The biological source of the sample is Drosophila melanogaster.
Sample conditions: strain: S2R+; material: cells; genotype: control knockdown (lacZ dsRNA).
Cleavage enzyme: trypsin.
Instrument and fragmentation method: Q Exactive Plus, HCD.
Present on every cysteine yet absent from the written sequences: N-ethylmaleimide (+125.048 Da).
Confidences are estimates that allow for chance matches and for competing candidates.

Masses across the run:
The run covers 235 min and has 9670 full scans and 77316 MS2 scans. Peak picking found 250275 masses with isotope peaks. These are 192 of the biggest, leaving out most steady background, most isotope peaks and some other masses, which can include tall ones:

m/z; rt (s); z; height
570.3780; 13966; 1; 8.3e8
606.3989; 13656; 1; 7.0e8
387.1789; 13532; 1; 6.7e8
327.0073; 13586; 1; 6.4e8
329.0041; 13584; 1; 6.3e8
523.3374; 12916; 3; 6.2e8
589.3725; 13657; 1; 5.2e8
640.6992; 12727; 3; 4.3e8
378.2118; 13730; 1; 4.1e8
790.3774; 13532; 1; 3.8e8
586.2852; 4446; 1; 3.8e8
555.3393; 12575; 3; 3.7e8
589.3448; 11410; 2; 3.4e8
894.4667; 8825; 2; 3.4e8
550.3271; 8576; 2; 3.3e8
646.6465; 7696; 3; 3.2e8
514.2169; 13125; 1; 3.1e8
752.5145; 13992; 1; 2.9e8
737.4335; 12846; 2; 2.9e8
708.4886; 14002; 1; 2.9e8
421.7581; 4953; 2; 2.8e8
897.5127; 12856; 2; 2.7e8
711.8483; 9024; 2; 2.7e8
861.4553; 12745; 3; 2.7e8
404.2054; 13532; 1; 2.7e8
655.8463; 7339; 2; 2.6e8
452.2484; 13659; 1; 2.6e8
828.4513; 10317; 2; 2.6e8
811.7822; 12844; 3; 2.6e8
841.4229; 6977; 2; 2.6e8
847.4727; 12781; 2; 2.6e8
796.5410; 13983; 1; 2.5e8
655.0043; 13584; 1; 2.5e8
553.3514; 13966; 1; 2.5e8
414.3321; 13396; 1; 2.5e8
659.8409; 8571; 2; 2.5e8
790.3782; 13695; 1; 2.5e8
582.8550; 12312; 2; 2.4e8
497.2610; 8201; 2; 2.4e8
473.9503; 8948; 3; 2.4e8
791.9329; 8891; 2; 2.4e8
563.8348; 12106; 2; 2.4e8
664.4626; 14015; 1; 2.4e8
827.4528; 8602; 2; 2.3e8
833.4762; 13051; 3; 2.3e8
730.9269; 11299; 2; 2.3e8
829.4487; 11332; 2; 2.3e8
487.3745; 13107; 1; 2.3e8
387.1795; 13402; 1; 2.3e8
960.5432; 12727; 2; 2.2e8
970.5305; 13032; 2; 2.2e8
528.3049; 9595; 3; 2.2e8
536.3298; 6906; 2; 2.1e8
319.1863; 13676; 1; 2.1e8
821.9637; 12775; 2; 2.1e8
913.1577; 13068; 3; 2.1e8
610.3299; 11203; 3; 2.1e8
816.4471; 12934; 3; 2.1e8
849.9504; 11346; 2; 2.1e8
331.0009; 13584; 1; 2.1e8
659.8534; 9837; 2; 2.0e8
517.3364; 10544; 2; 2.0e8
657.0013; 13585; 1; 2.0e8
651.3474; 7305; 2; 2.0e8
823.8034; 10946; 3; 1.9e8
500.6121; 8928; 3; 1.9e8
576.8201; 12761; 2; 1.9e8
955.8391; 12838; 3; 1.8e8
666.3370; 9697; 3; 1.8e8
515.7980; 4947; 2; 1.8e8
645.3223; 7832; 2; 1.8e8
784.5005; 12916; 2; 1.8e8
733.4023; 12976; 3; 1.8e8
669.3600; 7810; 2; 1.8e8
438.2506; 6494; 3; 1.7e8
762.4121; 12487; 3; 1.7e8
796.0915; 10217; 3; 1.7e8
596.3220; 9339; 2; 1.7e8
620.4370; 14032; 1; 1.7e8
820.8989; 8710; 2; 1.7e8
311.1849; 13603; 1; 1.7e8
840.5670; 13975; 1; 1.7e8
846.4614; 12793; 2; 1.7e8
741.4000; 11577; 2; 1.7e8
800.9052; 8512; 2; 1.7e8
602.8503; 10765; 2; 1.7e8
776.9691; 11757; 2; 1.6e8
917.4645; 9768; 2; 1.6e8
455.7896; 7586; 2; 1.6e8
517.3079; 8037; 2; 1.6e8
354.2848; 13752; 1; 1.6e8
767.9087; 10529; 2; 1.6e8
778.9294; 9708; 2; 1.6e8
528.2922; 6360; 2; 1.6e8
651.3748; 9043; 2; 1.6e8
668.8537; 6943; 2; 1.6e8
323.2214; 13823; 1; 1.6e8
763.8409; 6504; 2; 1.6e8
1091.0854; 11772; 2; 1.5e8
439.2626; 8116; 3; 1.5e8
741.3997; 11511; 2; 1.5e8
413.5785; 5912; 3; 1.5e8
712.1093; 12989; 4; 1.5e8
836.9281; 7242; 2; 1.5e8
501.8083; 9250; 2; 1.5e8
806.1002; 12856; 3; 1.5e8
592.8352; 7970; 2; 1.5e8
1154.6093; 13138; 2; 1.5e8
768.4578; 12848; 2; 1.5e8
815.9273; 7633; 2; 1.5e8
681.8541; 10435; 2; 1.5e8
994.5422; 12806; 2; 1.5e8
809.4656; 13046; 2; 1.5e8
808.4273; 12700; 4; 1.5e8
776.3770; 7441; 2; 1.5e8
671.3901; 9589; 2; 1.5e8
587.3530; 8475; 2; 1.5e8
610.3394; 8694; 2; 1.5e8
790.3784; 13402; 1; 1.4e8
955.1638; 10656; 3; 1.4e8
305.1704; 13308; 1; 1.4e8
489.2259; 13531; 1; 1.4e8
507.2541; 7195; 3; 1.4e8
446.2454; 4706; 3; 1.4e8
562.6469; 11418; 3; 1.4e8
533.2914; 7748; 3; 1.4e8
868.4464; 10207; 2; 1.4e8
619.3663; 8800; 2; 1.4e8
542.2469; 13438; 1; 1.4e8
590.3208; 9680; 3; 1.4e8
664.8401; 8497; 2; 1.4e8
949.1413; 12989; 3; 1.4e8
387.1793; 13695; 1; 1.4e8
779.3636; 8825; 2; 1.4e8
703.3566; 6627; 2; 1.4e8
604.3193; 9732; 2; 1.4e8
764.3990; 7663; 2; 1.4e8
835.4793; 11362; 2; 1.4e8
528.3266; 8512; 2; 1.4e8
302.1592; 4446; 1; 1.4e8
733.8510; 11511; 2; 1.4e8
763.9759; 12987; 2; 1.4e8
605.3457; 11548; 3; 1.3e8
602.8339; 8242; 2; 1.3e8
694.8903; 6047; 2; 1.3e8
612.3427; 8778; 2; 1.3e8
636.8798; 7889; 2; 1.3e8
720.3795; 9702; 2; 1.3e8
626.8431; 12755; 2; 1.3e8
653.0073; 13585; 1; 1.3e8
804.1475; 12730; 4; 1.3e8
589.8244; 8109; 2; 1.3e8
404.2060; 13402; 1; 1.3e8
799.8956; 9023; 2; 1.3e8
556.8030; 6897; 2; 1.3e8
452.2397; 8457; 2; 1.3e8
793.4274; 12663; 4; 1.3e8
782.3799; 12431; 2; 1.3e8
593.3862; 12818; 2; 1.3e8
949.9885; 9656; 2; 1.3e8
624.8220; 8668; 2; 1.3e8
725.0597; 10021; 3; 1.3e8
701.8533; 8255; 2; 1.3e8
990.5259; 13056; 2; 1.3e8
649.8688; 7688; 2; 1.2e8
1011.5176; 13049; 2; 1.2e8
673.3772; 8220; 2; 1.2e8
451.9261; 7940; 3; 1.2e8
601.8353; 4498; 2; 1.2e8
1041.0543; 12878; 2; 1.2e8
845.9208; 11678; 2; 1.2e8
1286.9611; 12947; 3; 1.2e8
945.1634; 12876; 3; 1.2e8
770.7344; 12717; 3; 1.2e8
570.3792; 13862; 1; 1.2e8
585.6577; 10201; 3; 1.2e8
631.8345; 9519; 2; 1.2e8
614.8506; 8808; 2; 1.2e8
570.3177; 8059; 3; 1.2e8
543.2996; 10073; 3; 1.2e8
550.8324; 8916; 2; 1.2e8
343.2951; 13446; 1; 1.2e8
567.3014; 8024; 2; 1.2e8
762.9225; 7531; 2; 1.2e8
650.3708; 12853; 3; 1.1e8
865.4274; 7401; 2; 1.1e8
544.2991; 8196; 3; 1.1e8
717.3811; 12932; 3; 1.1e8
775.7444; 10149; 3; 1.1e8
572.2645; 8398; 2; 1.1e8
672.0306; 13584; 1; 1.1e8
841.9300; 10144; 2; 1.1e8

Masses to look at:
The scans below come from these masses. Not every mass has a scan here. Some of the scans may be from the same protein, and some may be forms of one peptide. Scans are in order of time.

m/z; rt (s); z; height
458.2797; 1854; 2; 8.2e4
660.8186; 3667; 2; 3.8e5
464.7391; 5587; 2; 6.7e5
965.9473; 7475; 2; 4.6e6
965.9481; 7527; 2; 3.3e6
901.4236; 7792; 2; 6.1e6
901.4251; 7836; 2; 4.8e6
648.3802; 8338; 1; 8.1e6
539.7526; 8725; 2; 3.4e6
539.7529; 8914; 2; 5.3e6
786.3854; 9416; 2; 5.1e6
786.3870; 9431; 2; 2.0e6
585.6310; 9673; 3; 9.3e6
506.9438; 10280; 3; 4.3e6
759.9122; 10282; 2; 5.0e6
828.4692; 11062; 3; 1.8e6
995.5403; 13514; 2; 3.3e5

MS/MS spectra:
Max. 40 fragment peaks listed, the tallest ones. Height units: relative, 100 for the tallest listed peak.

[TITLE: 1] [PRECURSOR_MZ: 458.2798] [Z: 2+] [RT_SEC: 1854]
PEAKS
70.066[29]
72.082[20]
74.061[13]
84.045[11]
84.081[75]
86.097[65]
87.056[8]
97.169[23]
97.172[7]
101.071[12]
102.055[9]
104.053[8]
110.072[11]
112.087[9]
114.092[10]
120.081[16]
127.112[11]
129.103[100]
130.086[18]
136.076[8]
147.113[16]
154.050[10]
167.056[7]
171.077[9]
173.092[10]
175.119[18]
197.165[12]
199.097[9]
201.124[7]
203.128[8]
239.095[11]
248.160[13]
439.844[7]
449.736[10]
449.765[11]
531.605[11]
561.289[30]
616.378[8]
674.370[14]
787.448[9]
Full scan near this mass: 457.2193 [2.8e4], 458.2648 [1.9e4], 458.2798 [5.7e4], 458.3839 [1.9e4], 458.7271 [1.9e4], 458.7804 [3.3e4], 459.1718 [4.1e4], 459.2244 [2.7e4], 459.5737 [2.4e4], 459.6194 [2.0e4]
Marked peaks: 147.113 = y1 +K; 248.160 = y2 +T; 561.289 = y5 +PSE; 674.370 = y6 +I; 787.448 = y7 +I; 129.103 = y1-H2O; 130.086 = y1-NH3; 449.765 = prec-NH3++; 70.066 = Imm-P; 74.061 = Imm-T; 84.045 = Imm-E-H2O; 84.081 = Imm-K-NH3; 86.097 = Imm-L/I; 102.055 = Imm-E
Candidates: {"KIIPSETK": "almost certain"}
Protein: Bip2 protein (Taf3, Q9XZU7)

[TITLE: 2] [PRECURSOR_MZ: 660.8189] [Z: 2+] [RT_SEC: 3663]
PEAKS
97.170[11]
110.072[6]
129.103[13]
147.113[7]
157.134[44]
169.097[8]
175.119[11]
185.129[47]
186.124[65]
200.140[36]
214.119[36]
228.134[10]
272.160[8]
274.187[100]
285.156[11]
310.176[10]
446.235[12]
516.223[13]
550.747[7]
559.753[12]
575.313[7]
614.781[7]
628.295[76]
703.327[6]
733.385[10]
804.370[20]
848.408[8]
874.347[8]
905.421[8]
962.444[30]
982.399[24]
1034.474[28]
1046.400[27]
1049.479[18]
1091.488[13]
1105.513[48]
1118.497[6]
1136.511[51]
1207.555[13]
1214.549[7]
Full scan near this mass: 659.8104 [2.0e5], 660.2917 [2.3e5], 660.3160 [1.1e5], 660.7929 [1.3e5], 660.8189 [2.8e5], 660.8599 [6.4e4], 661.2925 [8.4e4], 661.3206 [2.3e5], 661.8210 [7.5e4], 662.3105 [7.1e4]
Marked peaks: 147.113 = y1 +K; 310.176 = y2 +Y; 703.327 = y5 +TYE; 804.370 = y6 +T; 905.421 = y7 +T; 962.444 = y8 +G; 1049.479 = y9 +S; 1136.511 = y10 +S; 1207.555 = y11 +A; 185.129 = b2 +LA; 272.160 = b3 +S; 129.103 = y1-H2O; 1118.497 = y10-H2O; 559.753 = y10-H2O++; 157.134 = a2
Candidates: {"LASSGTTTYEYK": "almost certain"}
Protein: Otefin (Ote, P20240)
Probably co-isolated: M(ox)RPDWGDGDVR [z=2] - 175.119 = y1; 274.187 = y2; 446.235 = y4; 516.223 = b4; 874.347 = b7; 1046.400 = b9

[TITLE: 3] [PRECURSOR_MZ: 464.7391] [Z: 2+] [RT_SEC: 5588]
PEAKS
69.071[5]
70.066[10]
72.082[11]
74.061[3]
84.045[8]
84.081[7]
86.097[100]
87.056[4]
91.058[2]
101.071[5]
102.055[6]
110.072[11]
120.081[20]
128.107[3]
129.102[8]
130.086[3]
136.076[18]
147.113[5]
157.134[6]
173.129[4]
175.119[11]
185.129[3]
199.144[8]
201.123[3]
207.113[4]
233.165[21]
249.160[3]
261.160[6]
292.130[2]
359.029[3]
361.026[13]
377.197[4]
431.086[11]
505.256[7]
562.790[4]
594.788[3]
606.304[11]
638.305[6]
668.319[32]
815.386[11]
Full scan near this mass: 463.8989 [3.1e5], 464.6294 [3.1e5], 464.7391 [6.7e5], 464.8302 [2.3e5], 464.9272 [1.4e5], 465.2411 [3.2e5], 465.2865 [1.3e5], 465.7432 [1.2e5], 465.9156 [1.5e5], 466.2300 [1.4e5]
Marked peaks: 175.119 = y1 +R; 377.197 = y3 +MA; 505.256 = y4 +Q; 668.319 = y5 +Y; 815.386 = y6 +F; 261.160 = b2 +IF; 233.165 = a2; 292.130 = int YQ; 84.045 = Imm-Q-NH3; 86.097 = Imm-L/I; 101.071 = Imm-Q; 120.081 = Imm-F; 136.076 = Imm-Y
Candidates: {"IFYQMAR": "highly likely"}
Protein: Cyclin-G-associated kinase (aux, Q9VMY8)

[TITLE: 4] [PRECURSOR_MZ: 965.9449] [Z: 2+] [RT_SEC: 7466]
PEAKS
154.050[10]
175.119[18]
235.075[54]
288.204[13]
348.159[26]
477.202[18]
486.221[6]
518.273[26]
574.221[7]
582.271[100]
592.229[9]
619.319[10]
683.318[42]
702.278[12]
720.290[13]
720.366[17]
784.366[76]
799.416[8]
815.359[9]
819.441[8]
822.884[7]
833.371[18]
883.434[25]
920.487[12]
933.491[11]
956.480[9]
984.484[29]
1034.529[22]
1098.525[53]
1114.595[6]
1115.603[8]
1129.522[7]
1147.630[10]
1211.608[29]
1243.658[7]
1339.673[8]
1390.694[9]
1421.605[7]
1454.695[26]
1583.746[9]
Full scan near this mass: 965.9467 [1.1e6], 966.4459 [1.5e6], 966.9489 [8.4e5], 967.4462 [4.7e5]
Marked peaks: 175.119 = y1 +R; 582.271 = y4 +PM(ox)Y; 683.318 = y5 +T; 784.366 = y6 +T; 883.434 = y7 +V; 984.484 = y8 +T; 1098.525 = y9 +N; 1211.608 = y10 +L; 1339.673 = y11 +Q; 1454.695 = y12 +D; 1583.746 = y13 +E; 235.075 = b2 +SM(ox); 348.159 = b3 +L; 477.202 = b4 +E; 592.229 = b5 +D; 720.290 = b6 +Q; 833.371 = b7 +L; 518.273 = y4-CH4SO; 619.319 = y5-CH4SO; 720.366 = y6-CH4SO; 819.441 = y7-CH4SO; 920.487 = y8-CH4SO; 1034.529 = y9-CH4SO; 1390.694 = y12-CH4SO; 574.221 = b5-H2O; 702.278 = b6-H2O; 815.359 = b7-H2O; 1129.522 = b10-H2O; 486.221 = int LEDQ
Candidates: {"SM(ox)LEDQLNTVTTPM(ox)YR": "almost certain"}
Protein: Cyclin-G-associated kinase (aux, Q9VMY8)

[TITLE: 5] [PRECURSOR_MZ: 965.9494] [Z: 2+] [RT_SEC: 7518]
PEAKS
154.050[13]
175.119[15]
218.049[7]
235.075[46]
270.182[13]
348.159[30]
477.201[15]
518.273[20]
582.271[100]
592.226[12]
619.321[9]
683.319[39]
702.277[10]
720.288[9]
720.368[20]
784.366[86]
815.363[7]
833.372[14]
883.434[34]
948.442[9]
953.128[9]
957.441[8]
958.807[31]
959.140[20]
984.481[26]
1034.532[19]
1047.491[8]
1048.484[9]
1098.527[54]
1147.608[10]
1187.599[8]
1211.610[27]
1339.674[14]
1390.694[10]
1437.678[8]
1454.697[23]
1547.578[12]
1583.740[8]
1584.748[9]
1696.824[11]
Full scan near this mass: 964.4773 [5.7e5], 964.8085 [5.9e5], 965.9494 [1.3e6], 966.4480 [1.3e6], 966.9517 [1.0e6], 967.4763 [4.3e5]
Same precursor as scan 4. The peaks in common include scan 4's y6, y7, y8, y9, y10, y11, y12 and y13.
Marked peaks: 175.119 = y1 +R; 582.271 = y4 +PM(ox)Y; 683.319 = y5 +T; 784.366 = y6 +T; 883.434 = y7 +V; 984.481 = y8 +T; 1098.527 = y9 +N; 1211.610 = y10 +L; 1339.674 = y11 +Q; 1454.697 = y12 +D; 1583.740 = y13 +E; 1696.824 = y14 +L; 235.075 = b2 +SM(ox); 348.159 = b3 +L; 477.201 = b4 +E; 592.226 = b5 +D; 720.288 = b6 +Q; 833.372 = b7 +L; 518.273 = y4-CH4SO; 619.321 = y5-CH4SO; 720.368 = y6-CH4SO; 1034.532 = y9-CH4SO; 1147.608 = y10-CH4SO; 1390.694 = y12-CH4SO; 1437.678 = y12-NH3; 702.277 = b6-H2O; 815.363 = b7-H2O; 957.441 = prec-NH3++; 1584.748 = y13 M+1
Candidates: {"SM(ox)LEDQLNTVTTPM(ox)YR": "almost certain"}
Protein: Cyclin-G-associated kinase (aux, Q9VMY8)

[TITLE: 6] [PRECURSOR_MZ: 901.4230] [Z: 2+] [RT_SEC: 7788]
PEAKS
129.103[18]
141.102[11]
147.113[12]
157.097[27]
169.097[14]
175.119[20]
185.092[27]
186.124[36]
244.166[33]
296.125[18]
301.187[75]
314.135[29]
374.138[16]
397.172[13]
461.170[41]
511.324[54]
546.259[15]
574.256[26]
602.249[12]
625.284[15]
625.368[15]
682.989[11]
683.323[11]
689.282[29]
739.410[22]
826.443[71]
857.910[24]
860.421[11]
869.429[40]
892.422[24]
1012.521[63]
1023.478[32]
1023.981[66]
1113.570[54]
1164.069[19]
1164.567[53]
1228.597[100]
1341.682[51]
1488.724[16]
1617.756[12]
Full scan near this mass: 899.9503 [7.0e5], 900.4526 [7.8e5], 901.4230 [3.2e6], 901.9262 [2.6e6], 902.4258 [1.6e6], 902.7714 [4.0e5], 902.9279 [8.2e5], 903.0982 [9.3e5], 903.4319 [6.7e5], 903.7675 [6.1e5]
Marked peaks: 147.113 = y1 +K; 244.166 = y2 +P; 301.187 = y3 +G; 511.324 = y5 +PI; 625.368 = y6 +N; 739.410 = y7 +N; 826.443 = y8 +S; 1012.521 = y9 +W; 1113.570 = y10 +T; 1228.597 = y11 +D; 1341.682 = y12 +L; 1488.724 = y13 +M(ox); 1617.756 = y14 +E; 857.910 = y15++ +P; 185.092 = b2 +SP; 314.135 = b3 +E; 461.170 = b4 +M(ox); 574.256 = b5 +L; 689.282 = b6 +D; 129.103 = y1-H2O; 296.125 = b3-H2O; 397.172 = b4-CH4SO; 625.284 = b6-CH4SO; 157.097 = a2; 546.259 = a5; 869.429 = prec-CH4SO++; 892.422 = prec-H2O++; 374.138 = int PEM(ox); 602.249 = int PEM(ox)LD
Candidates: {"SPEM(ox)LDTWSNNPIGPK": "almost certain"}
Protein: Cyclin-G-associated kinase (aux, Q9VMY8)

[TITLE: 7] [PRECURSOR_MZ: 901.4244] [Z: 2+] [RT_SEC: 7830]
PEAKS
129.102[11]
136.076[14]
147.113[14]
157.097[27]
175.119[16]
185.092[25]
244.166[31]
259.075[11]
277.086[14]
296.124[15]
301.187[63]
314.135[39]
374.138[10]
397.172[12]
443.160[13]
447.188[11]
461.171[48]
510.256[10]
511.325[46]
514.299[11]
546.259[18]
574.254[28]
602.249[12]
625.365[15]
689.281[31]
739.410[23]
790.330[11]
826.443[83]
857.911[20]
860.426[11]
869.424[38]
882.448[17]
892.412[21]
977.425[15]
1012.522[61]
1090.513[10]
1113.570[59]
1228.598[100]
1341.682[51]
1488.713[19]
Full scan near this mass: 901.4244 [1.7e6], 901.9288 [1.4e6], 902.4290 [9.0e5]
The same precursor as scan 6. The peaks in common include that scan's y7, y8, y9, y10, y11, y12, y13 and y15++.
Marked peaks: 147.113 = y1 +K; 244.166 = y2 +P; 301.187 = y3 +G; 511.325 = y5 +PI; 625.365 = y6 +N; 739.410 = y7 +N; 826.443 = y8 +S; 1012.522 = y9 +W; 1113.570 = y10 +T; 1228.598 = y11 +D; 1341.682 = y12 +L; 1488.713 = y13 +M(ox); 857.911 = y15++ +PE; 185.092 = b2 +SP; 314.135 = b3 +E; 461.171 = b4 +M(ox); 574.254 = b5 +L; 689.281 = b6 +D; 790.330 = b7 +T; 129.102 = y1-H2O; 296.124 = b3-H2O; 397.172 = b4-CH4SO; 443.160 = b4-H2O; 510.256 = b5-CH4SO; 157.097 = a2; 546.259 = a5; 869.424 = prec-CH4SO++; 892.412 = prec-H2O++; 259.075 = int EM(ox)-H2O; 277.086 = int EM(ox); 374.138 = int PEM(ox); 602.249 = int PEM(ox)LD
Candidates: {"SPEM(ox)LDTWSNNPIGPK": "almost certain"}
Protein: Cyclin-G-associated kinase (aux, Q9VMY8)

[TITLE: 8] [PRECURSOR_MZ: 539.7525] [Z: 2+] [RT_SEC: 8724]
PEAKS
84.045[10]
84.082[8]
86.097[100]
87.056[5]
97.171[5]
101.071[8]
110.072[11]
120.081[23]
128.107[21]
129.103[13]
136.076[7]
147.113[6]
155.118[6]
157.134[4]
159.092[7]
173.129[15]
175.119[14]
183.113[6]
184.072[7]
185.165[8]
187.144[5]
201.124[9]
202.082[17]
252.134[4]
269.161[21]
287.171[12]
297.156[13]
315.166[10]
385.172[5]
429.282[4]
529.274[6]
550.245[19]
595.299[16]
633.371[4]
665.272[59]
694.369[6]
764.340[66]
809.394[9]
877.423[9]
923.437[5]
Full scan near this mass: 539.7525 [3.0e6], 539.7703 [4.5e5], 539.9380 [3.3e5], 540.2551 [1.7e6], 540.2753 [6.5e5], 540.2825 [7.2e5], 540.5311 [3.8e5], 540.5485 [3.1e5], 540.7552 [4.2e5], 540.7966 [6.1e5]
Marked peaks: 175.119 = y1 +R; 550.245 = y3 +CF; 665.272 = y4 +D; 764.340 = y5 +V; 877.423 = y6 +L; 202.082 = b3 +GGS; 315.166 = b4 +L; 184.072 = b3-H2O; 297.156 = b4-H2O; 87.056 = a2; 287.171 = a4; 173.129 = int SL-CO; 183.113 = int SL-H2O; 201.124 = int SL; 86.097 = Imm-L/I; 120.081 = Imm-F
Candidates: {"GGSLVDCFR": "almost certain"}
Protein: Cyclin-G-associated kinase (aux, Q9VMY8)

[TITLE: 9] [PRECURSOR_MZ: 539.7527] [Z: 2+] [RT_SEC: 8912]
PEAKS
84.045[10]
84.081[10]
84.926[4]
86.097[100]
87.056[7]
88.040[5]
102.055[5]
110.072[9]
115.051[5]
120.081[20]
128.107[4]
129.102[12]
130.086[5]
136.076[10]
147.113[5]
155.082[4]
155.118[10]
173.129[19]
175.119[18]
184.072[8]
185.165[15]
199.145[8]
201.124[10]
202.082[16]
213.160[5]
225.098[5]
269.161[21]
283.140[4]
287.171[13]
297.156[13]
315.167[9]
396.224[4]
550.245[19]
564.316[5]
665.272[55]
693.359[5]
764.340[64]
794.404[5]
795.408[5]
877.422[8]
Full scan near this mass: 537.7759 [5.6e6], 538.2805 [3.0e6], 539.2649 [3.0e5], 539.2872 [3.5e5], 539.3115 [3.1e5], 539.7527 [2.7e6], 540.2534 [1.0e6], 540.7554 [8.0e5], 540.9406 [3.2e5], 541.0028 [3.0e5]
The same precursor as scan 8, but 3 min later. Recurring here: that scan's b3, b4, y1, y3, y4, y5 and y6.
Marked peaks: 175.119 = y1 +R; 550.245 = y3 +CF; 665.272 = y4 +D; 764.340 = y5 +V; 877.422 = y6 +L; 115.051 = b2 +GG; 202.082 = b3 +S; 315.167 = b4 +L; 184.072 = b3-H2O; 297.156 = b4-H2O; 396.224 = b5-H2O; 87.056 = a2; 287.171 = a4; 173.129 = int SL-CO; 185.165 = int LV-CO; 201.124 = int SL; 213.160 = int LV; 86.097 = Imm-L/I; 88.040 = Imm-D; 120.081 = Imm-F
Candidates: {"GGSLVDCFR": "almost certain"}
Protein: Cyclin-G-associated kinase (aux, Q9VMY8)

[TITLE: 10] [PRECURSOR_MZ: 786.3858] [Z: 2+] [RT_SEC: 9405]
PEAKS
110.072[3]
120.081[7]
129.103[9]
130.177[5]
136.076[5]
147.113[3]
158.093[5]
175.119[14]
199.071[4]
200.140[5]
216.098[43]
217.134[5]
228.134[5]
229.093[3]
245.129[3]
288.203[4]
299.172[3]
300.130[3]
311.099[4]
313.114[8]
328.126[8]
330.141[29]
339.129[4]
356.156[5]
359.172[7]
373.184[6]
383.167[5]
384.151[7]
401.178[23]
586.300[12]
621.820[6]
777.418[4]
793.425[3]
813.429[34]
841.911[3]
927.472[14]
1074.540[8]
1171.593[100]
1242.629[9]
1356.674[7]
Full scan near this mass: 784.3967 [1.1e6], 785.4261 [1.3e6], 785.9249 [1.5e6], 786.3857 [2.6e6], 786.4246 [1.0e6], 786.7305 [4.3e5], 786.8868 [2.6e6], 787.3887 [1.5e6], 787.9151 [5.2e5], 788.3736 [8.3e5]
Marked peaks: 175.119 = y1 +R; 288.203 = y2 +L; 813.429 = y6; 927.472 = y7 +N; 1074.540 = y8 +F; 1171.593 = y9 +P; 586.300 = y9++; 1242.629 = y10 +A; 621.820 = y10++; 1356.674 = y11 +N; 216.098 = b2 +TN; 330.141 = b3 +N; 401.178 = b4 +A; 158.093 = y1-NH3; 199.071 = b2-NH3; 313.114 = b3-NH3; 383.167 = b4-H2O; 384.151 = b4-NH3; 373.184 = a4; 217.134 = int PF-CO; 229.093 = int NN; 245.129 = int PF; 300.130 = int NNA; 359.172 = int PFN; 120.081 = Imm-F
Candidates: {"TNNAPFNPTCVLR": "almost certain"}
Protein: Cyclin-G-associated kinase (aux, Q9VMY8)

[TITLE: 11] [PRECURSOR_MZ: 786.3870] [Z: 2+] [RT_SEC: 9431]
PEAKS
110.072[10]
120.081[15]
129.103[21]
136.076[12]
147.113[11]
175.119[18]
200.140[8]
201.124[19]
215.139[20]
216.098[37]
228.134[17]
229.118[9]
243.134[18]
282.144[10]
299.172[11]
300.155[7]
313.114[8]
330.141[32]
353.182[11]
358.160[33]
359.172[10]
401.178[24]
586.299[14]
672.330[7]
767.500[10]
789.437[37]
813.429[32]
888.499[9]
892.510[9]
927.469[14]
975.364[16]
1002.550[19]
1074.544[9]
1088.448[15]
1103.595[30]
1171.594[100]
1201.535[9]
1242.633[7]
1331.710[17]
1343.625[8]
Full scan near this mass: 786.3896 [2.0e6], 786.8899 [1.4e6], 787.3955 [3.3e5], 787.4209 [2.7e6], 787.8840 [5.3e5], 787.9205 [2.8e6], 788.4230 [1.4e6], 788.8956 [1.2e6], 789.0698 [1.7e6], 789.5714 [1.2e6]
The same precursor as scan 10 and at about the same time. The peaks in common include that scan's b4, y1, y6, y7, y8, y9, y9++ and y10.
Marked peaks: 175.119 = y1 +R; 813.429 = y6; 927.469 = y7 +N; 1074.544 = y8 +F; 1171.594 = y9 +P; 586.299 = y9++; 1242.633 = y10 +A; 216.098 = b2 +TN; 330.141 = b3 +N; 401.178 = b4 +A; 313.114 = b3-NH3; 359.172 = int PFN; 120.081 = Imm-F
Candidates: {"TNNAPFNPTCVLR": "almost certain"}
Protein: Cyclin-G-associated kinase (aux, Q9VMY8)

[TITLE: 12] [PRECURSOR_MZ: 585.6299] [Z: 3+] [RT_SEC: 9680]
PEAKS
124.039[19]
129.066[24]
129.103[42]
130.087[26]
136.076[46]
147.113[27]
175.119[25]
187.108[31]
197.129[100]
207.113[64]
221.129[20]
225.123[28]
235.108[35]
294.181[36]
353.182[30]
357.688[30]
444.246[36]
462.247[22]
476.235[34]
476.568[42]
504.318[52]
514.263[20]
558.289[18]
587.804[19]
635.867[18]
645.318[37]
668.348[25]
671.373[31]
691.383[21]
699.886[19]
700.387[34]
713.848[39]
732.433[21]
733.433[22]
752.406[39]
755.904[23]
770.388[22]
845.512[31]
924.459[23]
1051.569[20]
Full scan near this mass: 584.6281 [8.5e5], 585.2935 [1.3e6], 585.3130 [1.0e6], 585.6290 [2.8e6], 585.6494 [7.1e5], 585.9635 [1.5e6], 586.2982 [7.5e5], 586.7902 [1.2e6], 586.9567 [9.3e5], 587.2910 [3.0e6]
Marked peaks: 175.119 = y1 +R; 357.688 = y5++; 587.804 = y9++; 645.318 = y10++ +D; 713.848 = y11++ +H; 476.235 = y11+++; 770.388 = y12++ +I; 187.108 = a2; 136.076 = Imm-Y; 476.568 = y11+++ M+1
Candidates: {"DVIHDVVFDYYGRR via the M+1 peak": "highly likely"}

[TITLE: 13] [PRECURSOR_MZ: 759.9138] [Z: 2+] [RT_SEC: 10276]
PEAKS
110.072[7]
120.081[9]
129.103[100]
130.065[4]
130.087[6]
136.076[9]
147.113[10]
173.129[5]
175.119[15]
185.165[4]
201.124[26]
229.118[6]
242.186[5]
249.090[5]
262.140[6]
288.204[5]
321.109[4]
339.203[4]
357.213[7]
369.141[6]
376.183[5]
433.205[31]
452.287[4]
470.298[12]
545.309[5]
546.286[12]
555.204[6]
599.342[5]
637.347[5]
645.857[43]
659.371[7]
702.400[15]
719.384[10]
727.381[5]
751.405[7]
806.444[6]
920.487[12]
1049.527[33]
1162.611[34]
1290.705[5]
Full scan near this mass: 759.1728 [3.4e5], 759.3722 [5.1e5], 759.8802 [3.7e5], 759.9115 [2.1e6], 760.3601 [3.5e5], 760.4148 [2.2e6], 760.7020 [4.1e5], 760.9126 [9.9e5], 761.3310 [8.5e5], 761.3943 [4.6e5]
Marked peaks: 147.113 = y1 +K; 262.140 = y2 +D; 376.183 = y3 +N; 433.205 = y4 +G; 546.286 = y5 +I; 659.371 = y6 +L; 806.444 = y7 +F; 920.487 = y8 +N; 1049.527 = y9 +E; 1162.611 = y10 +I; 1290.705 = y11 +K; 645.857 = y11++; 702.400 = y12++ +I; 229.118 = b2 +DI; 357.213 = b3 +K; 470.298 = b4 +I; 599.342 = b5 +E; 129.103 = y1-H2O; 130.087 = y1-NH3; 637.347 = y11-NH3++; 339.203 = b3-H2O; 452.287 = b4-H2O; 201.124 = a2; 751.405 = prec-NH3++; 242.186 = int IK; 120.081 = Imm-F
Candidates: {"DIKIENFLIGNDK": "almost certain"}
Protein: Cyclin-G-associated kinase (aux, Q9VMY8)

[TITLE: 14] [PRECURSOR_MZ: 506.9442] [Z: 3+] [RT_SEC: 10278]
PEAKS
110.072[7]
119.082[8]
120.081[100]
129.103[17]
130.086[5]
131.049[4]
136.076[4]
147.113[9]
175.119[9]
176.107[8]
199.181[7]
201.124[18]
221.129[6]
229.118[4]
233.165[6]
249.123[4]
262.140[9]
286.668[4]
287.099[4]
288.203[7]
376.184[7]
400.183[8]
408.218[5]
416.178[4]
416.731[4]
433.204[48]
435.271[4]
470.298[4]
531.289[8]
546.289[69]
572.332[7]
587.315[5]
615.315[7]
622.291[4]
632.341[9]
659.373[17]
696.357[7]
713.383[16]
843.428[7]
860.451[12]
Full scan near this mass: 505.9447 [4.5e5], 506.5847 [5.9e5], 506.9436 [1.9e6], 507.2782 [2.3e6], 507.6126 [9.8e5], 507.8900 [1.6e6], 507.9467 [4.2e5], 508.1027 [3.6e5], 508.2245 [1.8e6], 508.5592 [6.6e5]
Same neutral mass as scan 13, at another charge and at about the same time. Recurring here: scan 13's b2, b4, y1, y2, y3, y4, y5 and y6.
Marked peaks: 147.113 = y1 +K; 262.140 = y2 +D; 376.184 = y3 +N; 433.204 = y4 +G; 546.289 = y5 +I; 659.373 = y6 +L; 229.118 = b2 +DI; 470.298 = b4 +KI; 713.383 = b6 +EN; 860.451 = b7 +F; 129.103 = y1-H2O; 130.086 = y1-NH3; 416.178 = y4-NH3; 696.357 = b6-NH3; 843.428 = b7-NH3; 201.124 = a2; 287.099 = int GND; 400.183 = int IGND; 120.081 = Imm-F
Candidates: {"DIKIENFLIGNDK": "almost certain"}
Protein: Cyclin-G-associated kinase (aux, Q9VMY8)

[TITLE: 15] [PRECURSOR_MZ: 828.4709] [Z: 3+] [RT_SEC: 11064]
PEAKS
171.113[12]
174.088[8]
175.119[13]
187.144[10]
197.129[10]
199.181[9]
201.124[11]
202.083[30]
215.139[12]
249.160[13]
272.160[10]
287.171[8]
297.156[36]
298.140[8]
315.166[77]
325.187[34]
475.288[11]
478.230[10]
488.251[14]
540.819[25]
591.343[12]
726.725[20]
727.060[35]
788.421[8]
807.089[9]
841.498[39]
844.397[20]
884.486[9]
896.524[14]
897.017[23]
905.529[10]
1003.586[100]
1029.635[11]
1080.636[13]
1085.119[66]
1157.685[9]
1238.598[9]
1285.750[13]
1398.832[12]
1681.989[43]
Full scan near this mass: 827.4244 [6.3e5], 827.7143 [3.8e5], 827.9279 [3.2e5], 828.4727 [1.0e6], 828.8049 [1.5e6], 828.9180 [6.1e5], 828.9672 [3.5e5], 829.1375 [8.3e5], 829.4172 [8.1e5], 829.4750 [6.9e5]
Marked peaks: 475.288 = y4; 1029.635 = y9; 1157.685 = y10 +Q; 1285.750 = y11 +Q; 1398.832 = y12 +I; 1681.989 = y15 +PSV; 841.498 = y15++; 905.529 = y16++ +Q; 1003.586 = y18++ +PV; 1085.119 = y19++ +Y; 202.083 = b2 +NS; 315.166 = b3 +I; 478.230 = b4 +Y; 896.524 = y16-H2O++; 897.017 = y16-NH3++; 297.156 = b3-H2O; 298.140 = b3-NH3; 174.088 = a2; 287.171 = a3; 197.129 = int PV; 201.124 = int SI; 325.187 = int PVQ; 488.251 = int YPVQ
Candidates: {"NSIYPVQPSVIQQTQVLLAEKK": "highly likely"}
Protein: Bip2 protein (Taf3, Q9XZU7)

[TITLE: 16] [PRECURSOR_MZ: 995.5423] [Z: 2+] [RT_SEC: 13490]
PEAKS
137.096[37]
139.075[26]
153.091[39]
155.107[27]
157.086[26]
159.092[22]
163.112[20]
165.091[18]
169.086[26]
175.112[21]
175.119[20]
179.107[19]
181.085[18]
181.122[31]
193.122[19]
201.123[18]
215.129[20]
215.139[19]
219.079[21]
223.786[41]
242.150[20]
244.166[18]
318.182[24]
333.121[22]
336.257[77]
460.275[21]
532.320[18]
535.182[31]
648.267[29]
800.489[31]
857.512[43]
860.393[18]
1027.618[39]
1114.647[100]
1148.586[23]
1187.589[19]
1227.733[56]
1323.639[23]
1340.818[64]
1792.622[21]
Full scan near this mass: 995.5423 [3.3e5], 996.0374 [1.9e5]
Marked peaks: none made
Candidates: none found

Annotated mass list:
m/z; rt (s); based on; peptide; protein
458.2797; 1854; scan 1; KIIPSETK; Taf3
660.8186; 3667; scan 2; LASSGTTTYEYK; Ote
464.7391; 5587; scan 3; IFYQMAR; aux
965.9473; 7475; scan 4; SM(ox)LEDQLNTVTTPM(ox)YR; aux
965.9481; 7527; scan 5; SM(ox)LEDQLNTVTTPM(ox)YR; aux
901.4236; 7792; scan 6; SPEM(ox)LDTWSNNPIGPK; aux
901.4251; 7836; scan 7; SPEM(ox)LDTWSNNPIGPK; aux
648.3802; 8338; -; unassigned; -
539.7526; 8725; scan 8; GGSLVDCFR; aux
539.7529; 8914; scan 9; GGSLVDCFR; aux
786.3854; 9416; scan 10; TNNAPFNPTCVLR; aux
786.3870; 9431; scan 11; TNNAPFNPTCVLR; aux
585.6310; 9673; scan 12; DVIHDVVFDYYGRR via the M+1 peak; -
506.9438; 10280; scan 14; DIKIENFLIGNDK; aux
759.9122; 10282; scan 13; DIKIENFLIGNDK; aux
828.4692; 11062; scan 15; NSIYPVQPSVIQQTQVLLAEKK; Taf3
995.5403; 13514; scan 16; unassigned; -

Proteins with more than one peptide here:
- Scans 1 and 15: 2 peptides of Bip2 protein (Taf3, Q9XZU7). These scans cover residues 267-274 and 449-470 of its 1408 residues.
- Scans 3, 4, 5, 6, 7, 8, 9, 10, 11, 13 and 14: 6 peptides of Cyclin-G-associated kinase (aux, Q9VMY8). These scans cover residues 136-164, 180-192 and 219-250 of its 1165 residues.